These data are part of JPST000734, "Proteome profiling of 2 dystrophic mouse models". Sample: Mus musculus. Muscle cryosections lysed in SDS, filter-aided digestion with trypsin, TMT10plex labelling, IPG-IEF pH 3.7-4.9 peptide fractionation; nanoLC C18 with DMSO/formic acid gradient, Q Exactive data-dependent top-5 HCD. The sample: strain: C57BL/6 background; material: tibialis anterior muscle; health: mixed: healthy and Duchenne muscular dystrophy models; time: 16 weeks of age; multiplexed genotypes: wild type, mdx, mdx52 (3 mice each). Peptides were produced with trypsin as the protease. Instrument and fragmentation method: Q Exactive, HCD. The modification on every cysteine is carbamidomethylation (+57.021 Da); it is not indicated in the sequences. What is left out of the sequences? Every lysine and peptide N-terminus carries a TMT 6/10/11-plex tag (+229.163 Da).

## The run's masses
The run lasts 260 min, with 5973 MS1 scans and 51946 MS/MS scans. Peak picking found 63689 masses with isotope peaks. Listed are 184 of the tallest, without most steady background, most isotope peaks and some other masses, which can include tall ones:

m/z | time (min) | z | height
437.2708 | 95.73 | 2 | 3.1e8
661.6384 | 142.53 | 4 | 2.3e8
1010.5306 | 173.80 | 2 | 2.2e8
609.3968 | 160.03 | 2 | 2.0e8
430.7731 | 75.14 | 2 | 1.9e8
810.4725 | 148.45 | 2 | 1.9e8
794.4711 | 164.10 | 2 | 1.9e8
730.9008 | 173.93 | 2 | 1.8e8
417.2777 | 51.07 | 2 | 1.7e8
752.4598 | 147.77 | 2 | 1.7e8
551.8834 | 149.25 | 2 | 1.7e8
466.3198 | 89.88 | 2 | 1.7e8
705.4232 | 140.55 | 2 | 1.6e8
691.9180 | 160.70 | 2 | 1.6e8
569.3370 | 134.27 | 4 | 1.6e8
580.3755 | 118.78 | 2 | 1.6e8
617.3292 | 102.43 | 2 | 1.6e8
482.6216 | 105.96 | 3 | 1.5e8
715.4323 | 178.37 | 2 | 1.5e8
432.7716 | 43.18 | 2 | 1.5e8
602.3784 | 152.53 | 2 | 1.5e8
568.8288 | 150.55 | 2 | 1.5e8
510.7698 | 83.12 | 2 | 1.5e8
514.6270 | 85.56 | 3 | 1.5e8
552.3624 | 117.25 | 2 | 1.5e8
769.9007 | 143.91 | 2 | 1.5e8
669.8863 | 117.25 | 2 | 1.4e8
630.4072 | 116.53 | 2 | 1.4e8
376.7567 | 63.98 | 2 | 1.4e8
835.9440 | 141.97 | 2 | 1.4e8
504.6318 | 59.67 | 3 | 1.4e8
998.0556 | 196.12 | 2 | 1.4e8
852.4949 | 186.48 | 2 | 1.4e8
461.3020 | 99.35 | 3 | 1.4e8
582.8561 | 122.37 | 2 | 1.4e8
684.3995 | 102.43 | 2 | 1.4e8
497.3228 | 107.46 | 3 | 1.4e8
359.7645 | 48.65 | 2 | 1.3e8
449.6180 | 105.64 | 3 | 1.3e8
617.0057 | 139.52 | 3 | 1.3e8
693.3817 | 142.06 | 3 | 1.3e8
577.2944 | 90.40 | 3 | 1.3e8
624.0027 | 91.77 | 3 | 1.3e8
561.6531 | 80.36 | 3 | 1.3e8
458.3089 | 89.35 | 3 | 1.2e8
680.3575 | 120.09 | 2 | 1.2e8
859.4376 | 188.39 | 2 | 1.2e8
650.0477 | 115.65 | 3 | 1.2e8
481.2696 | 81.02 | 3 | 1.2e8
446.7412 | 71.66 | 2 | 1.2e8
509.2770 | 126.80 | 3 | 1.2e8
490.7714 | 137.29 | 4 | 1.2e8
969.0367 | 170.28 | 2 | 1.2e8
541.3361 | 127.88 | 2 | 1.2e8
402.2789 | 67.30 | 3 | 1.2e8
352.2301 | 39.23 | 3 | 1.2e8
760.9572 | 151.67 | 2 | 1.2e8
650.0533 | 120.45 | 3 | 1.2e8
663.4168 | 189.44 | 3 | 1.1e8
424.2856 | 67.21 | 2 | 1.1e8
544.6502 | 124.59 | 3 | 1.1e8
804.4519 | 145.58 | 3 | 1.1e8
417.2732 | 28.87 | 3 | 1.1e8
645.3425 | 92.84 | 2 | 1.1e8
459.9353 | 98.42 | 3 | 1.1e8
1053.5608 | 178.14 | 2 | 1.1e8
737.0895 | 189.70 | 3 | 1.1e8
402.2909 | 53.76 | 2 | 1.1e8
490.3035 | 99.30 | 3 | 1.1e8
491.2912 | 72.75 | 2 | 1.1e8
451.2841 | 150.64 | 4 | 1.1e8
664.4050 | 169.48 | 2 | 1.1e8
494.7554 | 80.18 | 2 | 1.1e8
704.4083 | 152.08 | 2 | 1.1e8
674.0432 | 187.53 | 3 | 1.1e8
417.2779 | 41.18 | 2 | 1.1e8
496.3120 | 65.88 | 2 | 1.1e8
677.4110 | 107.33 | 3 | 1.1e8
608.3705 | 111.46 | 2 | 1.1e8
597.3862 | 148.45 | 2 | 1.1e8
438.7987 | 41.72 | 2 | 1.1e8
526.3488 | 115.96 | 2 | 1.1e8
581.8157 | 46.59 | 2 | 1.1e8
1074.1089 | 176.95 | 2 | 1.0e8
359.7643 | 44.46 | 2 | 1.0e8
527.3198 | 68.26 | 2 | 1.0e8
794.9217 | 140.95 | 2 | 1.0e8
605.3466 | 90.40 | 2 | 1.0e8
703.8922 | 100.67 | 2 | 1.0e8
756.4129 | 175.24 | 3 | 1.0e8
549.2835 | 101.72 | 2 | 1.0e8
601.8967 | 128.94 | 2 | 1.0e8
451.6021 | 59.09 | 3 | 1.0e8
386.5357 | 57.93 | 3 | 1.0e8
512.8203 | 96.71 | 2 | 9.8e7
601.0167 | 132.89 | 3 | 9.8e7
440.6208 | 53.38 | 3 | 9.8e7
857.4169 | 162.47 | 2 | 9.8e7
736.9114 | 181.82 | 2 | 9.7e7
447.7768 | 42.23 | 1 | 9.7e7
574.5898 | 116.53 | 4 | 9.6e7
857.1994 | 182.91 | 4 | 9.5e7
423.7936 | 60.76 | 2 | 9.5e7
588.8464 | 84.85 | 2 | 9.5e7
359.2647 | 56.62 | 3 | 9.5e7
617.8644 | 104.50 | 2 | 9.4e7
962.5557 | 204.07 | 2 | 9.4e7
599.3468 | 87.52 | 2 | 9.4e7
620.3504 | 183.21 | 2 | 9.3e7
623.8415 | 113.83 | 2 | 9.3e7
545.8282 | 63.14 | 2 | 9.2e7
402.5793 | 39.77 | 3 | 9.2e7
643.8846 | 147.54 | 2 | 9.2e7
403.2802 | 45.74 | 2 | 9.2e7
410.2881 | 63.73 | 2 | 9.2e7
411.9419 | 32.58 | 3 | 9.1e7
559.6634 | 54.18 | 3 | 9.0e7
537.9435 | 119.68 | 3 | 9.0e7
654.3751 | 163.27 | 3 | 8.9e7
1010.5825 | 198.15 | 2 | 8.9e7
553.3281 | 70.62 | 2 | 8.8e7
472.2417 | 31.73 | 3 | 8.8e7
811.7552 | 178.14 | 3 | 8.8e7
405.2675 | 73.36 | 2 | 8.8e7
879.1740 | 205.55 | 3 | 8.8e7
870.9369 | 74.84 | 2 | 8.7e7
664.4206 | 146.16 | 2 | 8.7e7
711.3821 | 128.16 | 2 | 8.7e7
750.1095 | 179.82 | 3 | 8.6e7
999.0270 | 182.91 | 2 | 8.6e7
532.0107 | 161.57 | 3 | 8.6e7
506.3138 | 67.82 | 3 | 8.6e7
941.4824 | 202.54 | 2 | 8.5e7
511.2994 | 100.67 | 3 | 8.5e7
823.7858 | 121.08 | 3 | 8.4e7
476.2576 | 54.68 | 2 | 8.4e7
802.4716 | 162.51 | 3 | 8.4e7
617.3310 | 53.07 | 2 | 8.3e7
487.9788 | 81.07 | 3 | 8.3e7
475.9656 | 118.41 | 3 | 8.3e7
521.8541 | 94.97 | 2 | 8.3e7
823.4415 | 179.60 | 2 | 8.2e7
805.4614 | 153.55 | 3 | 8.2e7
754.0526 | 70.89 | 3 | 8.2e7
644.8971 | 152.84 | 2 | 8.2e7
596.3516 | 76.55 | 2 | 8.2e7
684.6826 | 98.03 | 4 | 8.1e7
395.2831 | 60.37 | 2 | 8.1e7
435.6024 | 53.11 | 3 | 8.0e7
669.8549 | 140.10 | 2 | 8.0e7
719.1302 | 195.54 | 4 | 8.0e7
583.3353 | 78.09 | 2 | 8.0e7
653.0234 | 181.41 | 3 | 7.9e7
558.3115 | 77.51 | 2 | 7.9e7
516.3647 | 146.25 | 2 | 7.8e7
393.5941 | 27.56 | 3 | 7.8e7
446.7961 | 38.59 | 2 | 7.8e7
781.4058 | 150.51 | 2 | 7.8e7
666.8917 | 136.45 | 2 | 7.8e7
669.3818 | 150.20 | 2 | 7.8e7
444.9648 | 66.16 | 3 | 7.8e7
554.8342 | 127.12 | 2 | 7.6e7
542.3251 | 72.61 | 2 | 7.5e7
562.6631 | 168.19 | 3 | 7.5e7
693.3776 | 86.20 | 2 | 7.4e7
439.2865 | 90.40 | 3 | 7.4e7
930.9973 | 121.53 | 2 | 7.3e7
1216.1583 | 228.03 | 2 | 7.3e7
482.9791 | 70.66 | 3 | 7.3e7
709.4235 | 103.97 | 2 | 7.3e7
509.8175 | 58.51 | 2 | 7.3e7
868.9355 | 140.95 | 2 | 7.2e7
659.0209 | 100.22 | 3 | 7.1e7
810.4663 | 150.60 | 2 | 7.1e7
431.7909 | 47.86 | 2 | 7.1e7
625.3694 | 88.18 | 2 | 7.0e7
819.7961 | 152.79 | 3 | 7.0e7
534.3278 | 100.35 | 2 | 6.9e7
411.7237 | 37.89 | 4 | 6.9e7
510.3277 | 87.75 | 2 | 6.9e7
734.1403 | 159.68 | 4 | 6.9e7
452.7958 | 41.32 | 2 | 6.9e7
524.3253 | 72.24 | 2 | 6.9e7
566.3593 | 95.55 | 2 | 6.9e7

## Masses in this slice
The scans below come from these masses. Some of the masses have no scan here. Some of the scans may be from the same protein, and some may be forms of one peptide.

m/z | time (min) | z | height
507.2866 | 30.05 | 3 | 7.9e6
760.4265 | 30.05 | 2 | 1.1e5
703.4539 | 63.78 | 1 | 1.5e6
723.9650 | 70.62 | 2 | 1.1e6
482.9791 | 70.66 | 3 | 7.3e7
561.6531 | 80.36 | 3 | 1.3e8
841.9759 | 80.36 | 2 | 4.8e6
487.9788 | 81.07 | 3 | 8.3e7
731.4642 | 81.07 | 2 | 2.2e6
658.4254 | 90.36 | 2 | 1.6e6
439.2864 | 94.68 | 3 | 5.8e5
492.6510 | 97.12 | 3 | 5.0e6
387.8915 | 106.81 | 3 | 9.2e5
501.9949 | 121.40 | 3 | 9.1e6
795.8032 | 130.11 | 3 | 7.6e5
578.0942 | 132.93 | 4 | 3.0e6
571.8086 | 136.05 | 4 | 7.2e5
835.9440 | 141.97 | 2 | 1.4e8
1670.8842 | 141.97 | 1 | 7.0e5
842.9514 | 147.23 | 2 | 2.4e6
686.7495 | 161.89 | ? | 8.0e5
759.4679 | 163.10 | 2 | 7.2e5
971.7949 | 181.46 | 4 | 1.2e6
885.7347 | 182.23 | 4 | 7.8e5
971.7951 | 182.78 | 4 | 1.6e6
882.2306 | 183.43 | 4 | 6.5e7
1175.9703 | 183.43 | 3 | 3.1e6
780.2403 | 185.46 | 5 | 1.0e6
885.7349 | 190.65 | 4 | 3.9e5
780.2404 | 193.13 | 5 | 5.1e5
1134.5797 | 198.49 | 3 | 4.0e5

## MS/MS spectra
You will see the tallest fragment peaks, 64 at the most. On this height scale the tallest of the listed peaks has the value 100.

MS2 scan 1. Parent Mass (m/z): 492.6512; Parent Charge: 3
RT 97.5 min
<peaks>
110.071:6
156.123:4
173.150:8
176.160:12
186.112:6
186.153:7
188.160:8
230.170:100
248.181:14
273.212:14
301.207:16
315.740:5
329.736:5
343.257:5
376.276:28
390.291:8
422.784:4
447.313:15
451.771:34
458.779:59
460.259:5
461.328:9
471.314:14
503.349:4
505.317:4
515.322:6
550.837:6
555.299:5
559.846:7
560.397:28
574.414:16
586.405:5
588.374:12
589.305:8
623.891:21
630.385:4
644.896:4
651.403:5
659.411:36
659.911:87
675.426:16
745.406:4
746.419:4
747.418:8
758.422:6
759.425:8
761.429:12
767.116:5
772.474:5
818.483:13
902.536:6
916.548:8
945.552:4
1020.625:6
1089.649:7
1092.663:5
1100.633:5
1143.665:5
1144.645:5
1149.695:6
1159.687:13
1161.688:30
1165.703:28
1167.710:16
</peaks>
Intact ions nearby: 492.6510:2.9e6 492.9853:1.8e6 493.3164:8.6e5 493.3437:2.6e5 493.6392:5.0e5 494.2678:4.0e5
Rank 1: unknown

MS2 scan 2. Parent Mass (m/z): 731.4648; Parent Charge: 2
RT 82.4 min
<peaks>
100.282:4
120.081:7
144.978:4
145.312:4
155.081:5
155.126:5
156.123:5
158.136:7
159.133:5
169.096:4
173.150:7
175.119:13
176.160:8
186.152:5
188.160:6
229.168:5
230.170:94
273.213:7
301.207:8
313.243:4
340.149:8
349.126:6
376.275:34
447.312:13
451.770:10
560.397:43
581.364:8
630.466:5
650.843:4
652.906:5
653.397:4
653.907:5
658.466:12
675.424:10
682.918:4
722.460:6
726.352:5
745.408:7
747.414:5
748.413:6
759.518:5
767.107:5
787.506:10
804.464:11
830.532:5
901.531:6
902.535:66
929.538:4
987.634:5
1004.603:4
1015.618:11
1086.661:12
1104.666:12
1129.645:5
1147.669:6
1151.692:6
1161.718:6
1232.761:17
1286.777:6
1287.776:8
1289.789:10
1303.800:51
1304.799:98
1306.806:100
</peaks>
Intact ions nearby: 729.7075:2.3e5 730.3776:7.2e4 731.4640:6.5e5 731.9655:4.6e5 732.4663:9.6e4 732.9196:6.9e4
Rank 1: AKEDLAK (very strong, 99%)
Source protein: Myosin-4 (Myh4, Q5SX39) (or a close relative)
Labelled peaks: whole tag (230.17) | a1 (273.21) | b1 (301.21) | y1 (376.28) | y2 (447.31) | b4++ (451.77) | y3 (560.40) | y6++ (581.36) | a2 (630.47) | b2 (658.47) | y4 (675.42) | parent-H2O++ (722.46) | a3 (759.52) | b3 (787.51) | y5 (804.46) | b4 (902.54) | a5 (987.63) | b5 (1015.62) | b6 (1086.66) | y6 (1161.72)

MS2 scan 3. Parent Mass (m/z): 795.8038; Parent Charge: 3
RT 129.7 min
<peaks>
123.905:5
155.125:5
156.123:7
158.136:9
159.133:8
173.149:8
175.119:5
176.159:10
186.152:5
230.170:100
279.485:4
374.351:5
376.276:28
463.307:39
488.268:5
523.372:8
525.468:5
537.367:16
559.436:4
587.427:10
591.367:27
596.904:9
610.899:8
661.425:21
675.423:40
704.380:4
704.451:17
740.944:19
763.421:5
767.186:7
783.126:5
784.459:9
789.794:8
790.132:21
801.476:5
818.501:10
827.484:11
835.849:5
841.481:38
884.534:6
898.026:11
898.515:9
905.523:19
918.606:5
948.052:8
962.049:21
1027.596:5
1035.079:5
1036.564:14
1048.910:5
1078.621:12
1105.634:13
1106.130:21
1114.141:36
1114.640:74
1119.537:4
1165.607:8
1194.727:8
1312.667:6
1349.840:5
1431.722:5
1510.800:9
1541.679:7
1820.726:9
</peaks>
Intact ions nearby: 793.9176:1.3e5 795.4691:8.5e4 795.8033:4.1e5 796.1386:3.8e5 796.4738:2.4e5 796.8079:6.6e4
Rank 1: KKEFEMSNLQSK (very strong, 99%)
Source protein: Myosin-4 (Myh4, Q5SX39) (or a close relative)
Labelled peaks: whole tag (230.17) | y1 (376.28) | y2 (463.31) | b3++ (537.37) | a1 (559.44) | b1 (587.43) | y3 (591.37) | b4++ (610.90) | b5++ (675.42) | y4 (704.45) | b6++ (740.94) | int(KEFE) (763.42) | b7++ (784.46) | parent-H2O+++ (789.79) | parent-NH3+++ (790.13) | y5 (818.50) | b8++ (841.48) | b9++ (898.03) | b9++ 13C (898.52) | y6 (905.52) | b10++ (962.05) | y7 (1036.56) | y8 (1165.61) | y9 (1312.67) | b5 (1349.84)

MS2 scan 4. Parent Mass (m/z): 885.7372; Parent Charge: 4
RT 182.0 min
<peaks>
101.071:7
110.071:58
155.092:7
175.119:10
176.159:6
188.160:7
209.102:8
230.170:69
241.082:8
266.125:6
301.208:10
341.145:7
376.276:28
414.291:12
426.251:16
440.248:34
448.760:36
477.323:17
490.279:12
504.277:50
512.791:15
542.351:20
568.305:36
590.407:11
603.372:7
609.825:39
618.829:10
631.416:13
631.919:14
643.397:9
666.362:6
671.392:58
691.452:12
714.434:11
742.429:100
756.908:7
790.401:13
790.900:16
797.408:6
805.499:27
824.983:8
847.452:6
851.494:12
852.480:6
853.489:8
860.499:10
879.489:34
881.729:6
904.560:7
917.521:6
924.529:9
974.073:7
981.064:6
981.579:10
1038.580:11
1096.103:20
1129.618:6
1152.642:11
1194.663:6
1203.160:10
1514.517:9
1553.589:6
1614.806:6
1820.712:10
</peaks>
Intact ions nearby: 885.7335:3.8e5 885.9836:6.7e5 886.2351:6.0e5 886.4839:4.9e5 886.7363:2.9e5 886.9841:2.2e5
Rank 1: no peptide assigned

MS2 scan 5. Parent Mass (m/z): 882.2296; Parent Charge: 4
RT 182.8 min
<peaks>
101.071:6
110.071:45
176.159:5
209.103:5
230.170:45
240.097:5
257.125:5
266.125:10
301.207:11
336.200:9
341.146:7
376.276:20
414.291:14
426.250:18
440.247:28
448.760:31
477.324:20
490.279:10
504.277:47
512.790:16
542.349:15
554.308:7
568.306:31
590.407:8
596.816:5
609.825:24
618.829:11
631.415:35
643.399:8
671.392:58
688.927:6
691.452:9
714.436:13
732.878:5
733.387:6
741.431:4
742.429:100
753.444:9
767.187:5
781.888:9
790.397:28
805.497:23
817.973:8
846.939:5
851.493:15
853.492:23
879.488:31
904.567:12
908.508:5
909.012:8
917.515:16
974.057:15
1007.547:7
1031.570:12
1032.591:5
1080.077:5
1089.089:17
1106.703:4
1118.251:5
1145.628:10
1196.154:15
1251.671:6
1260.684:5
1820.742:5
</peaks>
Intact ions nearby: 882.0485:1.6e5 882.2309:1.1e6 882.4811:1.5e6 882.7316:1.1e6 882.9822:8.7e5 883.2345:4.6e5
Rank 1: ALQEAHQQTLDDLQAEEDKVNTLTK (very strong, 99%)
Source protein: Myosin-4 (Myh4, Q5SX39) (or a close relative)
Labelled peaks: imm. Q (101.07) | imm. H (110.07) | int(AH) (209.10) | whole tag (230.17) | int(QQ) (257.13) | int(HQ) (266.13) | b1 (301.21) | y1 (376.28) | b2 (414.29) | b6++ (440.25) | y2 (477.32) | b7++ (504.28) | b3 (542.35) | b8++ (568.31) | y3 (590.41) | b9-H2O++ (609.83) | b9++ (618.83) | y7++ (631.42) | a4 (643.40) | b4 (671.39) | y8++ (688.93) | y4 (691.45) | a5 (714.44) | b11++ (732.88) | b11++ 13C (733.39) | b5 (742.43) | y9++ (753.44) | b12-NH3++ (781.89) | b12++ (790.40) | y5 (805.50) | y10++ (817.97) | b13++ (846.94) | a6 (851.49) | y11++ (853.49) | b6 (879.49) | y6 (904.57) | y12-H2O++ (908.51) | y12-NH3++ (909.01) | y12++ (917.52) | y13++ (974.06) | b7 (1007.55) | y14++ (1031.57) | y15-H2O++ (1080.08) | y15++ (1089.09) | y16++ (1145.63) | y17++ (1196.15) | y18-NH3++ (1251.67)

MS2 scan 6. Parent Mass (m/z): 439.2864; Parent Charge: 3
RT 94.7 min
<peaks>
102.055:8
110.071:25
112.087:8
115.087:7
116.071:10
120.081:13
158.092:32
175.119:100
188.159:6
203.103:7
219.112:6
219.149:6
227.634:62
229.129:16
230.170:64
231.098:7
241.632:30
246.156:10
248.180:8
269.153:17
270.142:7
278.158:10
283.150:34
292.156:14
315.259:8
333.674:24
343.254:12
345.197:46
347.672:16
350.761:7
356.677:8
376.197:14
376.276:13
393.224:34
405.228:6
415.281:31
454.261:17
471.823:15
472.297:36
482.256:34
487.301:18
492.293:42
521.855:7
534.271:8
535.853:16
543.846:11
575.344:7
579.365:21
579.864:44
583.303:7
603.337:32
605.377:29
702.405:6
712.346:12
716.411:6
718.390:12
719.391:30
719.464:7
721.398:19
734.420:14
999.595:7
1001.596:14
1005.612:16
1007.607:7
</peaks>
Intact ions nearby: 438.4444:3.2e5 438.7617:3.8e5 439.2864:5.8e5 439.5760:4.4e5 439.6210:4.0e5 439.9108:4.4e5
Rank 1: IKELQAR (weak, 50%); else LKELQAR (weak, 50%)
Source protein: Myosin-4 (Myh4, Q5SX39) (or a close relative)
Labelled peaks (first sequence): imm. E (102.06) | imm. R-NH3 (112.09) | y1-NH3 (158.09) | y1 (175.12) | y2-NH3 (229.13) | whole tag (230.17) | y2 (246.16) | a1 (315.26) | b1 (343.25) | b2++ (350.76) | b3++ (415.28) | b4++ (471.82) | y4 (487.30) | b5++ (535.85)
Likely interfering peptide: DHTEIVFAR [z=3] - y3 (393.22) | b2 (482.26) | y4 (492.29) | b3 (583.30) | y5 (605.38) | b4 (712.35) | y6 (734.42)

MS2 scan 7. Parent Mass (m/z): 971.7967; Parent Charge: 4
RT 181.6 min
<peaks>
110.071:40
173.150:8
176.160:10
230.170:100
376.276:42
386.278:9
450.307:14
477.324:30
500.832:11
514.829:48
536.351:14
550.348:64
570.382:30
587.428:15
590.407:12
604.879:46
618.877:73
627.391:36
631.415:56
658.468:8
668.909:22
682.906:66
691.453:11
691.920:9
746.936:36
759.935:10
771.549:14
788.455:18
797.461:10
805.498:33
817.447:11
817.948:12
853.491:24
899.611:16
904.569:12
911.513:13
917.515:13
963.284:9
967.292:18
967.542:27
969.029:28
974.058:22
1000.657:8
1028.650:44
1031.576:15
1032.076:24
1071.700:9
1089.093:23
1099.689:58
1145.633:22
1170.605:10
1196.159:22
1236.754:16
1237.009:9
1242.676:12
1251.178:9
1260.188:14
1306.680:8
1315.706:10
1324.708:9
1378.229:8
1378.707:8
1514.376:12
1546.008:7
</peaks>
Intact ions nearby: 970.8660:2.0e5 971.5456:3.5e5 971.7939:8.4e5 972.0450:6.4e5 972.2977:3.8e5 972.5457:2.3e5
Rank 1: KALQEAHQQTLDDLQAEEDKVNTLTK at M+1 (strong, 90%)
Source protein: Myosin-4 (Myh4, Q5SX39) (or a close relative)
Labelled peaks: imm. H (110.07) | whole tag (230.17) | y1 (376.28) | b3++ (386.28) | b4++ (450.31) | y2 (477.32) | b5++ (514.83) | b6++ (550.35) | b1 (587.43) | y3 (590.41) | b7++ (618.88) | y7++ (631.42) | b2 (658.47) | b8++ (682.91) | y4 (691.45) | b9++ (746.94) | b3 (771.55) | b10++ (797.46) | y5 (805.50) | y11++ (853.49) | b4 (899.61) | y6 (904.57) | b12++ (911.51) | y12++ (917.52) | parent-NH3++++ (967.29) | parent-NH3++++ 13C (967.54) | b13++ (969.03) | y13++ (974.06) | a5 (1000.66) | b5 (1028.65) | y14++ (1031.58) | y14++ 13C (1032.08) | a6 (1071.70) | y15++ (1089.09) | b6 (1099.69) | y16++ (1145.63) | y17++ (1196.16) | b7 (1236.75) | y18-H2O++ (1251.18) | y18++ (1260.19) | y19-NH3++ (1315.71)

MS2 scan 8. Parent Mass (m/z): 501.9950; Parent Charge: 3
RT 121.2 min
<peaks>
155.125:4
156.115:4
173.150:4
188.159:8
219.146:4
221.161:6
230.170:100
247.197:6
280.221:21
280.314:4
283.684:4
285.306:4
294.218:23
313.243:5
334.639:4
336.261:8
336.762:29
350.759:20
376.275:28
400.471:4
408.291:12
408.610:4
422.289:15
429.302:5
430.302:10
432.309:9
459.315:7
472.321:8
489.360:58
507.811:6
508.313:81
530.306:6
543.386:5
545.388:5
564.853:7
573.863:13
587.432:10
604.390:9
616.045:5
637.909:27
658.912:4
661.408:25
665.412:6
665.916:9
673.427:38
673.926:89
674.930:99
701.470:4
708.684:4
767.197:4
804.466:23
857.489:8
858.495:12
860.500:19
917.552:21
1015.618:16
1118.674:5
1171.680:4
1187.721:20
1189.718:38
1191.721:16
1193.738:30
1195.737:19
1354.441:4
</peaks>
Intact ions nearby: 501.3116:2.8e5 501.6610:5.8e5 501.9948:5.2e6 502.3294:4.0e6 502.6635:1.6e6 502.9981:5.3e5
Rank 1: KLE(me)GDLK (moderate, 65%); else KLE(me)GDIK (very weak, 20%)
Source protein: Myosin-4 (Myh4, Q5SX39) (or a close relative)
Labelled peaks (first sequence): whole tag (230.17) | b1++ (294.22) | b2++ (350.76) | y1 (376.28) | b3++ (422.29) | y2 (489.36) | b5++ (508.31) | b6++ (564.85) | b1 (587.43) | y3 (604.39) | y4 (661.41) | y5 (804.47) | y6 (917.55) | b5 (1015.62)

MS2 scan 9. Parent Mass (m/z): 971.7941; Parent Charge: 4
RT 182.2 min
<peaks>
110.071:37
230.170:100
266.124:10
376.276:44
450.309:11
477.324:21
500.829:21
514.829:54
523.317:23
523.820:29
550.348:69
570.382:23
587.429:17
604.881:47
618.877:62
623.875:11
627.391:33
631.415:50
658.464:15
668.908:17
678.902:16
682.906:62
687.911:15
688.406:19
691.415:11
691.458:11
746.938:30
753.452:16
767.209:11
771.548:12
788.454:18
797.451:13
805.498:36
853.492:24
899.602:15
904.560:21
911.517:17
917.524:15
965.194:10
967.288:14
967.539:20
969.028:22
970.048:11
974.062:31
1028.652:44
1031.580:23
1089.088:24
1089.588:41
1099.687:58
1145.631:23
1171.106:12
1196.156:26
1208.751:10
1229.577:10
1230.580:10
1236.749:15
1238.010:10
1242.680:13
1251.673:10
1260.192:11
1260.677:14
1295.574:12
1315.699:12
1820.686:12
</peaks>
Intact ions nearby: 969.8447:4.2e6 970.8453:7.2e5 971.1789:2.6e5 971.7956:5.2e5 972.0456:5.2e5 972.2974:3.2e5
Rank 1: KALQEAHQQTLDDLQAEEDKVNTLTK at M+1 (strong, 90%)
Source protein: Myosin-4 (Myh4, Q5SX39) (or a close relative)
Labelled peaks: imm. H (110.07) | whole tag (230.17) | int(HQ) (266.12) | y1 (376.28) | b4++ (450.31) | y2 (477.32) | b5++ (514.83) | b6++ (550.35) | b1 (587.43) | b7++ (618.88) | y7++ (631.42) | b2 (658.46) | b8++ (682.91) | y4 (691.46) | b9++ (746.94) | y9++ (753.45) | b3 (771.55) | b10++ (797.45) | y5 (805.50) | y11++ (853.49) | b4 (899.60) | y6 (904.56) | b12++ (911.52) | y12++ (917.52) | parent-NH3++++ (967.29) | parent-NH3++++ 13C (967.54) | b13++ (969.03) | y13++ (974.06) | b5 (1028.65) | y14++ (1031.58) | y15++ (1089.09) | y15++ 13C (1089.59) | b6 (1099.69) | y16++ (1145.63) | y17++ (1196.16) | a7 (1208.75) | b7 (1236.75) | y18-NH3++ (1251.67) | y18++ (1260.19) | y18++ 13C (1260.68) | y19-NH3++ (1315.70)

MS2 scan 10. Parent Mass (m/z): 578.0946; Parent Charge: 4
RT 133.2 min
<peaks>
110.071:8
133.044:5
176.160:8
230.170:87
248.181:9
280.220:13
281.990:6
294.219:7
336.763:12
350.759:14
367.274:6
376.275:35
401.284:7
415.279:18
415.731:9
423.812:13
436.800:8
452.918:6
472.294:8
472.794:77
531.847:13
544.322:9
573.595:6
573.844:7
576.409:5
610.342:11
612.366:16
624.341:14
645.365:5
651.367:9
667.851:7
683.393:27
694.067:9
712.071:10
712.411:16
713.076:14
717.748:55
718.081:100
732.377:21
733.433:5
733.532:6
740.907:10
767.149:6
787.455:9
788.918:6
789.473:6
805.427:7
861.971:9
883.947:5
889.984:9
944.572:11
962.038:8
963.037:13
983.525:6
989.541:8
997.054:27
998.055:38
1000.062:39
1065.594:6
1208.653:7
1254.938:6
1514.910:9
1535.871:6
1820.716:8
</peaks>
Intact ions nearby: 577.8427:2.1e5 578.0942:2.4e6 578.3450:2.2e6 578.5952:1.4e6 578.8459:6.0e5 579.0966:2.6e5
Rank 1: KLEDE(me)CSELKK (strong, 85%)
Source protein: Myosin-4 (Myh4, Q5SX39) (or a close relative)
Labelled peaks: imm. C(cam) (133.04) | whole tag (230.17) | b1++ (294.22) | b2++ (350.76) | y2++ (367.27) | y1 (376.28) | b3++ (415.28) | y3++ (423.81) | b4++ (472.79) | y5++ (531.85) | b5++ (544.32) | parent-H2O++++ (573.60) | parent-H2O++++ 13C (573.84) | b6++ (624.34) | b10+++ (645.37) | b7++ (667.85) | y7++ (683.39) | b8++ (732.38) | y2 (733.53) | y8++ (740.91) | b9++ (788.92) | y9++ (805.43) | y10++ (861.97) | b4 (944.57)

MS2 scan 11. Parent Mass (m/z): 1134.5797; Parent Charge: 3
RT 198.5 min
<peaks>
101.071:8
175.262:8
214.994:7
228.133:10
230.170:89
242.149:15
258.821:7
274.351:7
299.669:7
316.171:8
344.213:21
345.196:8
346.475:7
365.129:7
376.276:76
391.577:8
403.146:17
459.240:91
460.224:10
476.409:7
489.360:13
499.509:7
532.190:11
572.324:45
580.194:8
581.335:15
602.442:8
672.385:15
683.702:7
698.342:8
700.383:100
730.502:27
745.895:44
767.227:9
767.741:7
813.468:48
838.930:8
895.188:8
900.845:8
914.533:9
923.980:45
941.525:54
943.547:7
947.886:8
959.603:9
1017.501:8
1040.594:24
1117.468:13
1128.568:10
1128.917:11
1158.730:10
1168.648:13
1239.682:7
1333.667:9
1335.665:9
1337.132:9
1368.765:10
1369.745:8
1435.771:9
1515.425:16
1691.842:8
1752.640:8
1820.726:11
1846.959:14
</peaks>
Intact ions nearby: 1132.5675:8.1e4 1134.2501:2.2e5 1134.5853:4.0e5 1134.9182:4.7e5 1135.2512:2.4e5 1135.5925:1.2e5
Rank 1: NDLQLQVQAEADGLADAEERCDQLIK at M+1 (moderate, 75%)
Source protein: Myosin-4 (Myh4, Q5SX39), if the peptide is right
Labelled peaks: imm. Q (101.07) | int(QV) (228.13) | whole tag (230.17) | int(LQ) (242.15) | b1 (344.21) | y1 (376.28) | b2 (459.24) | y2 (489.36) | b3 (572.32) | y7++ (581.34) | y3 (602.44) | a4 (672.39) | b4 (700.38) | y4 (730.50) | y10++ (745.90) | b5 (813.47) | y12++ (838.93) | y14++ (923.98) | b6 (941.53) | b7 (1040.59) | parent-NH3+++ (1128.57) | parent-NH3+++ 13C (1128.92) | b8 (1168.65) | b9 (1239.68) | y14 (1846.96)

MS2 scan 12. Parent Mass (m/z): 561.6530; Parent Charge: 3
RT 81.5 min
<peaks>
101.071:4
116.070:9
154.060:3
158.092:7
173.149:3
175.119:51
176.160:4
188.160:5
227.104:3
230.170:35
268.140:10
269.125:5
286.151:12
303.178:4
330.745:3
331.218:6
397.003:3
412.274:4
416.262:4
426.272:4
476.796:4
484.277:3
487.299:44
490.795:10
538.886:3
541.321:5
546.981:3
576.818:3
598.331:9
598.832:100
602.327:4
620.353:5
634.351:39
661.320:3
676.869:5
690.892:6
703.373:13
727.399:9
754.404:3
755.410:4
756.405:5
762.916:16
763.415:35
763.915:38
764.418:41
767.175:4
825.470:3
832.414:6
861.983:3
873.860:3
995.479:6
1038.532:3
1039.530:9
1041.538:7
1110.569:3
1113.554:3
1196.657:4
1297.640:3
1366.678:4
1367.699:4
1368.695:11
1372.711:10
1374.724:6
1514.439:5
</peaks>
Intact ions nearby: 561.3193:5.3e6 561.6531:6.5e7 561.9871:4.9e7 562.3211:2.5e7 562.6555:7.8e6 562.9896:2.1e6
Rank 1: TKYETDAIQR (very strong, 99%)
Source protein: Myosin-4 (Myh4, Q5SX39) (or a close relative)
Labelled peaks: imm. Q (101.07) | y1-NH3 (158.09) | y1 (175.12) | whole tag (230.17) | y2-NH3 (286.15) | y2 (303.18) | b1 (331.22) | y3 (416.26) | b3++ (426.27) | y4 (487.30) | b4++ (490.80) | b5++ (541.32) | b6++ (598.83) | y5 (602.33) | b7++ (634.35) | y9++ (676.87) | b8++ (690.89) | y6 (703.37) | y7 (832.41) | y8 (995.48) | b6 (1196.66)

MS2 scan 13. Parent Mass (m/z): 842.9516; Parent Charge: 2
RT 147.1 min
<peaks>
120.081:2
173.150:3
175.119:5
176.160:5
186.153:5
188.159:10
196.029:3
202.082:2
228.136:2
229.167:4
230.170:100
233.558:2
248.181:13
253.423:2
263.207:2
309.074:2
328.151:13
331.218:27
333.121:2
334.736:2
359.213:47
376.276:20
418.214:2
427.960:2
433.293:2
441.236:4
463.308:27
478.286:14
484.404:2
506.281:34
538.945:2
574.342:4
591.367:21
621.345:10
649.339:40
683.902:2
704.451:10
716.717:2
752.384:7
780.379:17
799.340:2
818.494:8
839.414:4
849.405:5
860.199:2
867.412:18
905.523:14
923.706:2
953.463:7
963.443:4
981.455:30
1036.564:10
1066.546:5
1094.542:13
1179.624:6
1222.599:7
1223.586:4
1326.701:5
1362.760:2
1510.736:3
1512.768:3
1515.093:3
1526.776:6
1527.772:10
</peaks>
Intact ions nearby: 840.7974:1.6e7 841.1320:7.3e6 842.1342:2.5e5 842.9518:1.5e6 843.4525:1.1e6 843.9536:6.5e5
Compared with scan 3, the neutral mass is about 700.50 Da lighter. Recurring here: scan 3's y1, y2, y3, y4, y5, y6 and y7. Moved by the same mass: that scan's b5 to 649.34 (b3 here).
Rank 1: EFE(me)MSNLQSK (strong, 90%)
Source protein: Myosin-4 (Myh4, Q5SX39) (or a close relative)
Labelled peaks: imm. F (120.08) | int(SN) (202.08) | int(NL) (228.14) | whole tag (230.17) | a1 (331.22) | int(MSN) (333.12) | b1 (359.21) | y1 (376.28) | y2 (463.31) | a2 (478.29) | b2 (506.28) | y3-NH3 (574.34) | y3 (591.37) | a3 (621.35) | b3 (649.34) | y4 (704.45) | a4 (752.38) | b4 (780.38) | y5 (818.49) | a5 (839.41) | b5-H2O (849.41) | b5 (867.41) | y6 (905.52) | a6 (953.46) | b6-H2O (963.44) | b6 (981.46) | y7 (1036.56) | a7 (1066.55) | b7 (1094.54) | y8 (1179.62) | b8 (1222.60) | b8 13C (1223.59) | y9 (1326.70)

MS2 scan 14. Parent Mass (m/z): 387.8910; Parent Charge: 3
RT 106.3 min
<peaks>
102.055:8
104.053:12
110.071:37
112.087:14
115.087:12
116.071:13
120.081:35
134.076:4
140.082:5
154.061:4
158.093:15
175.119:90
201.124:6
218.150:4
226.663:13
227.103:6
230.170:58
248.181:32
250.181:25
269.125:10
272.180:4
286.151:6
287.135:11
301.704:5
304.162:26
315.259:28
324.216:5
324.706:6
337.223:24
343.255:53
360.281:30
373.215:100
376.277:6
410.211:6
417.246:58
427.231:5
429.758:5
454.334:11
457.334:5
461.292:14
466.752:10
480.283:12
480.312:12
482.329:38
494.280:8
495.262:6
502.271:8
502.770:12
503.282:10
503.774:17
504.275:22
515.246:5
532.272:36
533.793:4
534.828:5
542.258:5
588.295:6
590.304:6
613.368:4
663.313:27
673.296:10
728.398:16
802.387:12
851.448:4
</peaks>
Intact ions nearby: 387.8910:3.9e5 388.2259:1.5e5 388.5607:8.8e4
Rank 1: LRMDLER (weak, 50%); else IRMDLER (weak, 50%)
Source protein: Myosin-4 (Myh4, Q5SX39) (or a close relative)
Labelled peaks (first sequence): imm. E (102.06) | imm. M (104.05) | imm. R-NH3 (112.09) | y1-NH3 (158.09) | y1 (175.12) | whole tag (230.17) | b2++ (250.18) | y2-H2O (286.15) | y2-NH3 (287.14) | y2 (304.16) | a1 (315.26) | b1 (343.26) | b4++ (373.22) | y6++ (410.21) | y3 (417.25) | b5++ (429.76) | b2-NH3 (482.33) | b6++ (494.28) | y4-NH3 (515.25) | y4 (532.27) | b3-NH3 (613.37) | y5 (663.31) | b4-NH3 (728.40) | y6-NH3 (802.39)

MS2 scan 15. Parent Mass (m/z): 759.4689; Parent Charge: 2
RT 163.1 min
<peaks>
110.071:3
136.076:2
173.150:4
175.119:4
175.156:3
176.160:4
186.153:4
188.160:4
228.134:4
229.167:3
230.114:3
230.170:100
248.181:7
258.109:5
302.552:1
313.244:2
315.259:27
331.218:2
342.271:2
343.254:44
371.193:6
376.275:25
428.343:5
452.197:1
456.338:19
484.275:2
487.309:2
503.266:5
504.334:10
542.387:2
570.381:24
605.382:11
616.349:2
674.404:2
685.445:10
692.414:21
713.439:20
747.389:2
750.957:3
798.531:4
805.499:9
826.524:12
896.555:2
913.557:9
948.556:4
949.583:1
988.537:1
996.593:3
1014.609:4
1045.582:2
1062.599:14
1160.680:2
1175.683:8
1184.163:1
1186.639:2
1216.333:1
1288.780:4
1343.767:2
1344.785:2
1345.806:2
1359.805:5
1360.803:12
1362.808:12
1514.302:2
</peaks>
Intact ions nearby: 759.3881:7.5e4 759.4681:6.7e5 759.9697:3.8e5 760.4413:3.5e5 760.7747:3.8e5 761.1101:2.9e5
Rank 1: LINE(me)LSTQK (strong, 90%)
Source protein: Myosin-4 (Myh4, Q5SX39)
Labelled peaks: int(IN) (228.13) | int(TQ) (230.11) | whole tag (230.17) | int(NE(me)) (258.11) | a1 (315.26) | b1 (343.25) | int(INE(me)) (371.19) | y1 (376.28) | a2 (428.34) | b2 (456.34) | int(INE(me)L) (484.28) | y2-NH3 (487.31) | y2 (504.33) | a3 (542.39) | b3 (570.38) | y3 (605.38) | y4-H2O (674.40) | a4 (685.45) | y4 (692.41) | b4 (713.44) | parent-NH3++ (750.96) | a5 (798.53) | y5 (805.50) | b5 (826.52) | b6 (913.56) | y6 (948.56) | b7-H2O (996.59) | b7 (1014.61) | y7-NH3 (1045.58) | y7 (1062.60) | y8 (1175.68)

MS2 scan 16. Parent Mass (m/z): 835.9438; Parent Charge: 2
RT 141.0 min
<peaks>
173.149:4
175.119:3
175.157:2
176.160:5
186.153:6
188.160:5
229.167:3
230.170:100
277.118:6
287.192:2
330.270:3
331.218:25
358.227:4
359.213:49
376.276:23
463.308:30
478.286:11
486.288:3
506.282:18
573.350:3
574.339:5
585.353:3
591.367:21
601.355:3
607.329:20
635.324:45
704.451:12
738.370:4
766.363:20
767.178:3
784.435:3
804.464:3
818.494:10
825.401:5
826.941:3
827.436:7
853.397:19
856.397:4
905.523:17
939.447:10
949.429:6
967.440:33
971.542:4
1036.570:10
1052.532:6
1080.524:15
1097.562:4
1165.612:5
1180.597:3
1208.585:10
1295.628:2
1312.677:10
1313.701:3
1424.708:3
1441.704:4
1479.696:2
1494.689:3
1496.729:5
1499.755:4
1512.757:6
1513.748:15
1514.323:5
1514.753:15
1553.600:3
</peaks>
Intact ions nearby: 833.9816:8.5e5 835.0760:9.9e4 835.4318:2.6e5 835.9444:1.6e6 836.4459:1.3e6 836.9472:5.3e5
Relative to scan 13, this peptide measures about 14.02 Da lighter. The peaks in common include that scan's b2, y1, y2, y3, y4, y5, y6 and y7. Shifted by that mass: scan 13's b3 to 635.32, b4 to 766.36, b5 to 853.40, b6 to 967.44, b7 to 1080.52.
Rank 1: EFEMSNLQSK (very strong, 99%)
Source protein: Myosin-4 (Myh4, Q5SX39) (or a close relative)
Labelled peaks: whole tag (230.17) | int(FE) (277.12) | a1 (331.22) | b1 (359.21) | y1 (376.28) | y2 (463.31) | a2 (478.29) | b2 (506.28) | y3-H2O (573.35) | y3-NH3 (574.34) | y3 (591.37) | a3 (607.33) | b3 (635.32) | y4 (704.45) | a4 (738.37) | b4 (766.36) | y5 (818.49) | a5 (825.40) | parent-H2O++ (826.94) | parent-NH3++ (827.44) | b5 (853.40) | y6 (905.52) | a6 (939.45) | b6-H2O (949.43) | b6 (967.44) | y7 (1036.57) | a7 (1052.53) | b7 (1080.52) | y8 (1165.61) | a8 (1180.60) | b8 (1208.59) | y9 (1312.68) | y9 13C (1313.70)

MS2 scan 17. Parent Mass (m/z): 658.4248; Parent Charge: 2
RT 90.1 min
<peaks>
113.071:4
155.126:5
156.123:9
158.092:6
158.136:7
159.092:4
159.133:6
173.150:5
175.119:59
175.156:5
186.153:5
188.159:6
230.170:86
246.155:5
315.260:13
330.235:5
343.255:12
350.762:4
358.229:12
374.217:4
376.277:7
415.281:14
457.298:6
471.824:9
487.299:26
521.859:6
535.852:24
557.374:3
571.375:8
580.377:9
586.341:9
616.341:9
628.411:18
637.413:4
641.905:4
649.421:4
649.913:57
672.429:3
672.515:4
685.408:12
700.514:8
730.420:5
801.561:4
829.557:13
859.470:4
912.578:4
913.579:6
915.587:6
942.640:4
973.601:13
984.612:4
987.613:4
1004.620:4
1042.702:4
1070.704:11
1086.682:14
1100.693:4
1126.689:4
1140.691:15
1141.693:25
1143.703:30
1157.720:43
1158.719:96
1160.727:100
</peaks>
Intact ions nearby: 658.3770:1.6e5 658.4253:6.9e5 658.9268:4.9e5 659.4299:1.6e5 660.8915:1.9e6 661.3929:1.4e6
Rank 1: IKELQAR (weak, 50%); else LKELQAR (weak, 50%)
Source protein: Myosin-4 (Myh4, Q5SX39) (or a close relative)
Labelled peaks (first sequence): y1-NH3 (158.09) | y1 (175.12) | whole tag (230.17) | y2 (246.16) | a1 (315.26) | b1 (343.26) | y3 (374.22) | b4++ (471.82) | y4 (487.30) | b5++ (535.85) | b6++ (571.38) | y5 (616.34) | parent-H2O++ (649.42) | parent-NH3++ (649.91) | a2 (672.52) | b2 (700.51) | a3 (801.56) | b3 (829.56) | b4 (942.64) | y6 (973.60) | a5 (1042.70) | b5 (1070.70)

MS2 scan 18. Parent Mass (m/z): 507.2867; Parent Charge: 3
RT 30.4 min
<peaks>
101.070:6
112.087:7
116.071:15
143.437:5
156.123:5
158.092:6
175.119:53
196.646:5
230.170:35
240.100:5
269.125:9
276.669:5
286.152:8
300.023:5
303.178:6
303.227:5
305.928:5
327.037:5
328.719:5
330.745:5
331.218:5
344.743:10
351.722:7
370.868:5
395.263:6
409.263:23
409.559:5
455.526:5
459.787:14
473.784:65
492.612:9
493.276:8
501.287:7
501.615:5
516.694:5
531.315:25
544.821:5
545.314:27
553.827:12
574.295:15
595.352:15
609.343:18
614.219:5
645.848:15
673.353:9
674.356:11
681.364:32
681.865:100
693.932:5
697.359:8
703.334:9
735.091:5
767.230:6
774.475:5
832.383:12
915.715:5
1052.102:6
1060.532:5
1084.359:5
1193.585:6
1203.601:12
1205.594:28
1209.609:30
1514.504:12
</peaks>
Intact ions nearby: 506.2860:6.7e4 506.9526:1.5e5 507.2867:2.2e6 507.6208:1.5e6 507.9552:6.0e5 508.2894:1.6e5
Rank 1: TKEEE(me)QQR (strong, 90%)
Source protein: Myosin-4 (Myh4, Q5SX39) (or a close relative)
Labelled peaks: imm. Q (101.07) | imm. R-NH3 (112.09) | y1-NH3 (158.09) | y1 (175.12) | whole tag (230.17) | y2-NH3 (286.15) | y2 (303.18) | b1 (331.22) | b2++ (344.74) | b3++ (409.26) | b4++ (473.78) | parent-H2O+++ (501.29) | parent-NH3+++ (501.62) | b5++ (545.31) | y4 (574.30) | b6++ (609.34) | y5 (703.33) | y6 (832.38)

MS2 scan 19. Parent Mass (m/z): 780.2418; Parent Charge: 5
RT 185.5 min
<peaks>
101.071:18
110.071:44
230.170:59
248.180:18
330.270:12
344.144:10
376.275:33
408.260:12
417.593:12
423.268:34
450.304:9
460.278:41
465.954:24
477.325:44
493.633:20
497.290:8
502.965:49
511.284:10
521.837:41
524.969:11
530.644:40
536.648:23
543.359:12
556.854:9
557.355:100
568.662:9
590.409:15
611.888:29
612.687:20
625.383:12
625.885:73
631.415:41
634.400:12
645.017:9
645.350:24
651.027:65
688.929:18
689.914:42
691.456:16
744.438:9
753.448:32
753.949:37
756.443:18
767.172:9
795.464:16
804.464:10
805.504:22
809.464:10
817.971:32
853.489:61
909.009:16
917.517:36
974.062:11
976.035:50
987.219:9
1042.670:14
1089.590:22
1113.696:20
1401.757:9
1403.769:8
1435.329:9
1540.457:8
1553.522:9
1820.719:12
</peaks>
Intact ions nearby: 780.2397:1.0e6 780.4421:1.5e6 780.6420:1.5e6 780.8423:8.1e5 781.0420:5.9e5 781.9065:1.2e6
Against scan 5, this peptide measures about 371.28 Da heavier. Recurring here: that scan's y5, y7++, y8++, y9++, y10++, y11++, y12++ and y13++. Moved by the same mass, divided by the ion's charge: that scan's b4 to 1042.67 (b5 here), b5 to 1113.70 (b6 here), b6++ to 625.89 (b7++ here), b7++ to 689.91 (b8++ here), b8++ to 753.95 (b9++ here).
Rank 1: KALQE(me)AHQQTLDDLQAEEDKVNTLTK (strong, 90%)
Source protein: Myosin-4 (Myh4, Q5SX39) (or a close relative)
Labelled peaks: imm. Q (101.07) | imm. H (110.07) | whole tag (230.17) | int(LDD) (344.14) | y1 (376.28) | b7+++ (417.59) | b4++ (450.30) | b8+++ (460.28) | y2 (477.33) | b9+++ (502.97) | b5++ (521.84) | b10+++ (536.65) | b6++ (557.36) | y3 (590.41) | b12+++ (612.69) | b7++ (625.89) | y7++ (631.42) | b13+++ (651.03) | y8++ (688.93) | b8++ (689.91) | y4 (691.46) | y9-H2O++ (744.44) | y9++ (753.45) | b9++ (753.95) | b10-H2O++ (795.46) | b10++ (804.46) | y5 (805.50) | y10-NH3++ (809.46) | y10++ (817.97) | y11++ (853.49) | y12-NH3++ (909.01) | y12++ (917.52) | y13++ (974.06) | b13++ (976.04) | b5 (1042.67) | b6 (1113.70)

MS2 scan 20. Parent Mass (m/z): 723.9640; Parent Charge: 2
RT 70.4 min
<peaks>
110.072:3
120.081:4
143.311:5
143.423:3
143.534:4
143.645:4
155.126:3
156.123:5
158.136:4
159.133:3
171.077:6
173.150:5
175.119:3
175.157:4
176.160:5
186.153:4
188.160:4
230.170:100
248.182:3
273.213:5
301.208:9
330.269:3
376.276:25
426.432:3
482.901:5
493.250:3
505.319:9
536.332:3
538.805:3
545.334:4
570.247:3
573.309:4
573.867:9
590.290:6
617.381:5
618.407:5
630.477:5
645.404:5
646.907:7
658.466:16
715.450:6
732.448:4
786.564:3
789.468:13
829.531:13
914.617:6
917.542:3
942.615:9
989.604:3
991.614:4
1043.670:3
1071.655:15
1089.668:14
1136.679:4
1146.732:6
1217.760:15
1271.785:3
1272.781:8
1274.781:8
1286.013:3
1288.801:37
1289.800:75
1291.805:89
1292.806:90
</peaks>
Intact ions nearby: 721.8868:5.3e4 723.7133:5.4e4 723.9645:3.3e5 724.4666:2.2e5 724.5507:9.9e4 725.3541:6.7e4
Rank 1: AKGNLEK (very strong, 99%)
Source protein: Myosin-4 (Myh4, Q5SX39) (or a close relative)
Labelled peaks: whole tag (230.17) | a1 (273.21) | b1 (301.21) | y1 (376.28) | y2 (505.32) | b6++ (536.33) | y6++ (573.87) | y3 (618.41) | a2 (630.48) | b2 (658.47) | parent-NH3++ (715.45) | y4 (732.45) | y5 (789.47) | b4 (829.53) | a5 (914.62) | b5 (942.62) | a6 (1043.67) | b6 (1071.66) | y6 (1146.73)

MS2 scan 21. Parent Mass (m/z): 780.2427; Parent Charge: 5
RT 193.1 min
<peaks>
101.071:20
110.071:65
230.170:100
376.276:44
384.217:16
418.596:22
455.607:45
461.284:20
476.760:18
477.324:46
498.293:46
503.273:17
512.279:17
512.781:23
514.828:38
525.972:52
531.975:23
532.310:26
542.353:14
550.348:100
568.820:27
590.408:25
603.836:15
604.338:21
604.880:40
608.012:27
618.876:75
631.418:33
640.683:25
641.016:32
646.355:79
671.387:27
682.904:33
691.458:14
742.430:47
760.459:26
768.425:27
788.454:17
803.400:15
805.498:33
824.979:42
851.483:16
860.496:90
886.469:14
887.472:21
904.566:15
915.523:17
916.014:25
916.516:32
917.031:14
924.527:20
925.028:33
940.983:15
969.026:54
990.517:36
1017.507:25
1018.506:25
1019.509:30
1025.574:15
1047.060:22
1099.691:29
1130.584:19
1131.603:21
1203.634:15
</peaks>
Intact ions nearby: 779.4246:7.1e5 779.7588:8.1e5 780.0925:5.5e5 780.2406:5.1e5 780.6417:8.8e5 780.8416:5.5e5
Rank 1: KALQEAHQQTLDDLQAEE(me)DKVNTLTK (weak, 50%); else KALQEAHQQTLDDLQAE(me)EDKVNTLTK (very weak, 25%); else KALQEAHQQTLDDLQAEED(me)KVNTLTK (very weak, 15%)
Source protein: Myosin-4 (Myh4, Q5SX39) (or a close relative)
Labelled peaks (first sequence): imm. Q (101.07) | imm. H (110.07) | whole tag (230.17) | y1 (376.28) | b8+++ (455.61) | y2 (477.32) | b9+++ (498.29) | b5++ (514.83) | b10+++ (531.98) | b10+++ 13C (532.31) | b6++ (550.35) | y3 (590.41) | b12+++ (608.01) | b7++ (618.88) | y7++ (631.42) | b13+++ (646.36) | b8++ (682.90) | y4 (691.46) | y9++ (760.46) | y5 (805.50) | y10++ (824.98) | y11++ (860.50) | y6 (904.57) | y12-H2O++ (915.52) | y12-NH3++ (916.01) | y12-NH3++ 13C (916.52) | y12-NH3++ 13C2 (917.03) | y12++ (924.53) | y12++ 13C (925.03) | b13++ (969.03) | b14++ (1025.57) | b6 (1099.69)

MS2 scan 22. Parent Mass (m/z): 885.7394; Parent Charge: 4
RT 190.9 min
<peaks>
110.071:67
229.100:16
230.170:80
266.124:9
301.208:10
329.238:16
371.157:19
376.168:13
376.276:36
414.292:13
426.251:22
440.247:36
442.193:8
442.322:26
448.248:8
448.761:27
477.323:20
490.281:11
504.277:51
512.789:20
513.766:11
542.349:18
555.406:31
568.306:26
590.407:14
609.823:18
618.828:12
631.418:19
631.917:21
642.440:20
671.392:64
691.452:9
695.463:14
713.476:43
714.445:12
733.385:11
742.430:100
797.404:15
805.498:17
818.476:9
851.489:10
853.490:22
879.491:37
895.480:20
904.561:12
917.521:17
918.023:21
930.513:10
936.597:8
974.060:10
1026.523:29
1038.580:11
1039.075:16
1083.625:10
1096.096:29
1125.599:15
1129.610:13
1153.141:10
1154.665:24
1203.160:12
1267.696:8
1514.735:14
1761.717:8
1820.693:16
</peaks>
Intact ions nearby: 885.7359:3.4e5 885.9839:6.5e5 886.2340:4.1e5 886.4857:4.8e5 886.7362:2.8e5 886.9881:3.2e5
Rank 1: no confident match

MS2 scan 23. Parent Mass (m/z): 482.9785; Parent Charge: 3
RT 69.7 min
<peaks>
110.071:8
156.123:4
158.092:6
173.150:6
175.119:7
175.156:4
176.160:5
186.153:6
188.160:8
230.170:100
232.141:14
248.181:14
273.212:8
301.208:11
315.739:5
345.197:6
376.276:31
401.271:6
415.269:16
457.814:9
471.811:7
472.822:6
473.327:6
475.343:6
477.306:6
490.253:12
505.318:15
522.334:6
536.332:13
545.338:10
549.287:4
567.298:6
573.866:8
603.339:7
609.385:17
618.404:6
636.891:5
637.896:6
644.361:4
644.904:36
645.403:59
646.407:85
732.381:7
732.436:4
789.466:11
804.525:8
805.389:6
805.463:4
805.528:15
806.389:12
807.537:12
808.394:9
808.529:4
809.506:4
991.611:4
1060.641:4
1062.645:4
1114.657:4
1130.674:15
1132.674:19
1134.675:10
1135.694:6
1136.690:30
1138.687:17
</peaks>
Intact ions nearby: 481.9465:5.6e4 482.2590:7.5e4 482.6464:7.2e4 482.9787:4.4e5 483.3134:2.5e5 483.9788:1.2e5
Same neutral mass as scan 20, at another charge. Shared peaks include scan 20's b1, b6++, y1, y2, y3, y5 and y6++.
Rank 1: AKGNLEK (very strong, 99%)
Source protein: Myosin-4 (Myh4, Q5SX39) (or a close relative)
Labelled peaks: whole tag (230.17) | a1 (273.21) | b1 (301.21) | y1 (376.28) | b4++ (415.27) | b5++ (471.81) | parent-NH3+++ (477.31) | y2 (505.32) | b6++ (536.33) | y6++ (573.87) | y3 (618.40) | y5 (789.47)

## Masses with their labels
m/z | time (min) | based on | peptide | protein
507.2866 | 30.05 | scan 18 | TKEEE(me)QQR | Myh4 (or a close relative)
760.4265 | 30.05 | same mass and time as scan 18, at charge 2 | TKEEE(me)QQR | Myh4 (or a close relative)
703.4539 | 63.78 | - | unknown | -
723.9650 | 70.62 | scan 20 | AKGNLEK | Myh4 (or a close relative)
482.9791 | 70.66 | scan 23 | AKGNLEK | Myh4 (or a close relative)
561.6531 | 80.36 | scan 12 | TKYETDAIQR | Myh4 (or a close relative)
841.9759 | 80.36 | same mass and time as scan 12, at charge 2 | TKYETDAIQR | Myh4 (or a close relative)
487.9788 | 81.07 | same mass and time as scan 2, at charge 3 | AKEDLAK | Myh4 (or a close relative)
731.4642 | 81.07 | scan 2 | AKEDLAK | Myh4 (or a close relative)
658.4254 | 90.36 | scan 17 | IKELQAR (I or L uncertain) | Myh4 (or a close relative)
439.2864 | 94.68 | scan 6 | IKELQAR (I or L uncertain) | Myh4 (or a close relative)
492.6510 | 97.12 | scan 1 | unknown | -
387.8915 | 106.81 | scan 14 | LRMDLER (I or L uncertain) | Myh4 (or a close relative)
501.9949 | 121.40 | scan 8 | KLE(me)GDLK (I or L uncertain) | Myh4 (or a close relative)
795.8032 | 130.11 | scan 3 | KKEFEMSNLQSK | Myh4 (or a close relative)
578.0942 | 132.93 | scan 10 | KLEDE(me)CSELKK | Myh4 (or a close relative)
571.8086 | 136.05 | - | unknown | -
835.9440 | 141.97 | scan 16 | EFEMSNLQSK | Myh4 (or a close relative)
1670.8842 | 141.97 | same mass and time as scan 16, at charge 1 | EFEMSNLQSK | Myh4 (or a close relative)
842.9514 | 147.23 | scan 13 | EFE(me)MSNLQSK | Myh4 (or a close relative)
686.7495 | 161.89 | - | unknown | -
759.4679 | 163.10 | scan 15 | LINE(me)LSTQK | Myh4
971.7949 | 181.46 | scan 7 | KALQEAHQQTLDDLQAEEDKVNTLTK at M+1 | Myh4 (or a close relative)
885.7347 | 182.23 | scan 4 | unknown | -
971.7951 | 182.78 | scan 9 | KALQEAHQQTLDDLQAEEDKVNTLTK at M+1 | Myh4 (or a close relative)
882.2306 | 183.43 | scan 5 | ALQEAHQQTLDDLQAEEDKVNTLTK | Myh4 (or a close relative)
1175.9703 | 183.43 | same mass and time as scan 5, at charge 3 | ALQEAHQQTLDDLQAEEDKVNTLTK | Myh4 (or a close relative)
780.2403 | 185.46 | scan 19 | KALQE(me)AHQQTLDDLQAEEDKVNTLTK | Myh4 (or a close relative)
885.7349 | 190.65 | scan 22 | unknown | -
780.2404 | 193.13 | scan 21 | KALQEAHQQTLDDLQAEE(me)DKVNTLTK (site uncertain) | Myh4 (or a close relative)
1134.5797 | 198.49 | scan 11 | NDLQLQVQAEADGLADAEERCDQLIK at M+1 (uncertain) | Myh4, if the peptide is right

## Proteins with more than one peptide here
- Scans 2, 3, 5, 6, 7, 8, 9, 10, 12, 13, 14, 15, 16, 17, 18, 19, 20, 21 and 23: 13 peptides of Myosin-4 (Myh4, Q5SX39). These scans cover residues 863-869, 946-956, 1001-1026, 1048-1054, 1058-1064, 1086-1097, 1112-1118, 1245-1251, 1265-1281 and 1377-1386 of its 1939 residues. 12 of the peptides could also come from a close relative. Scan 11 may belong here too.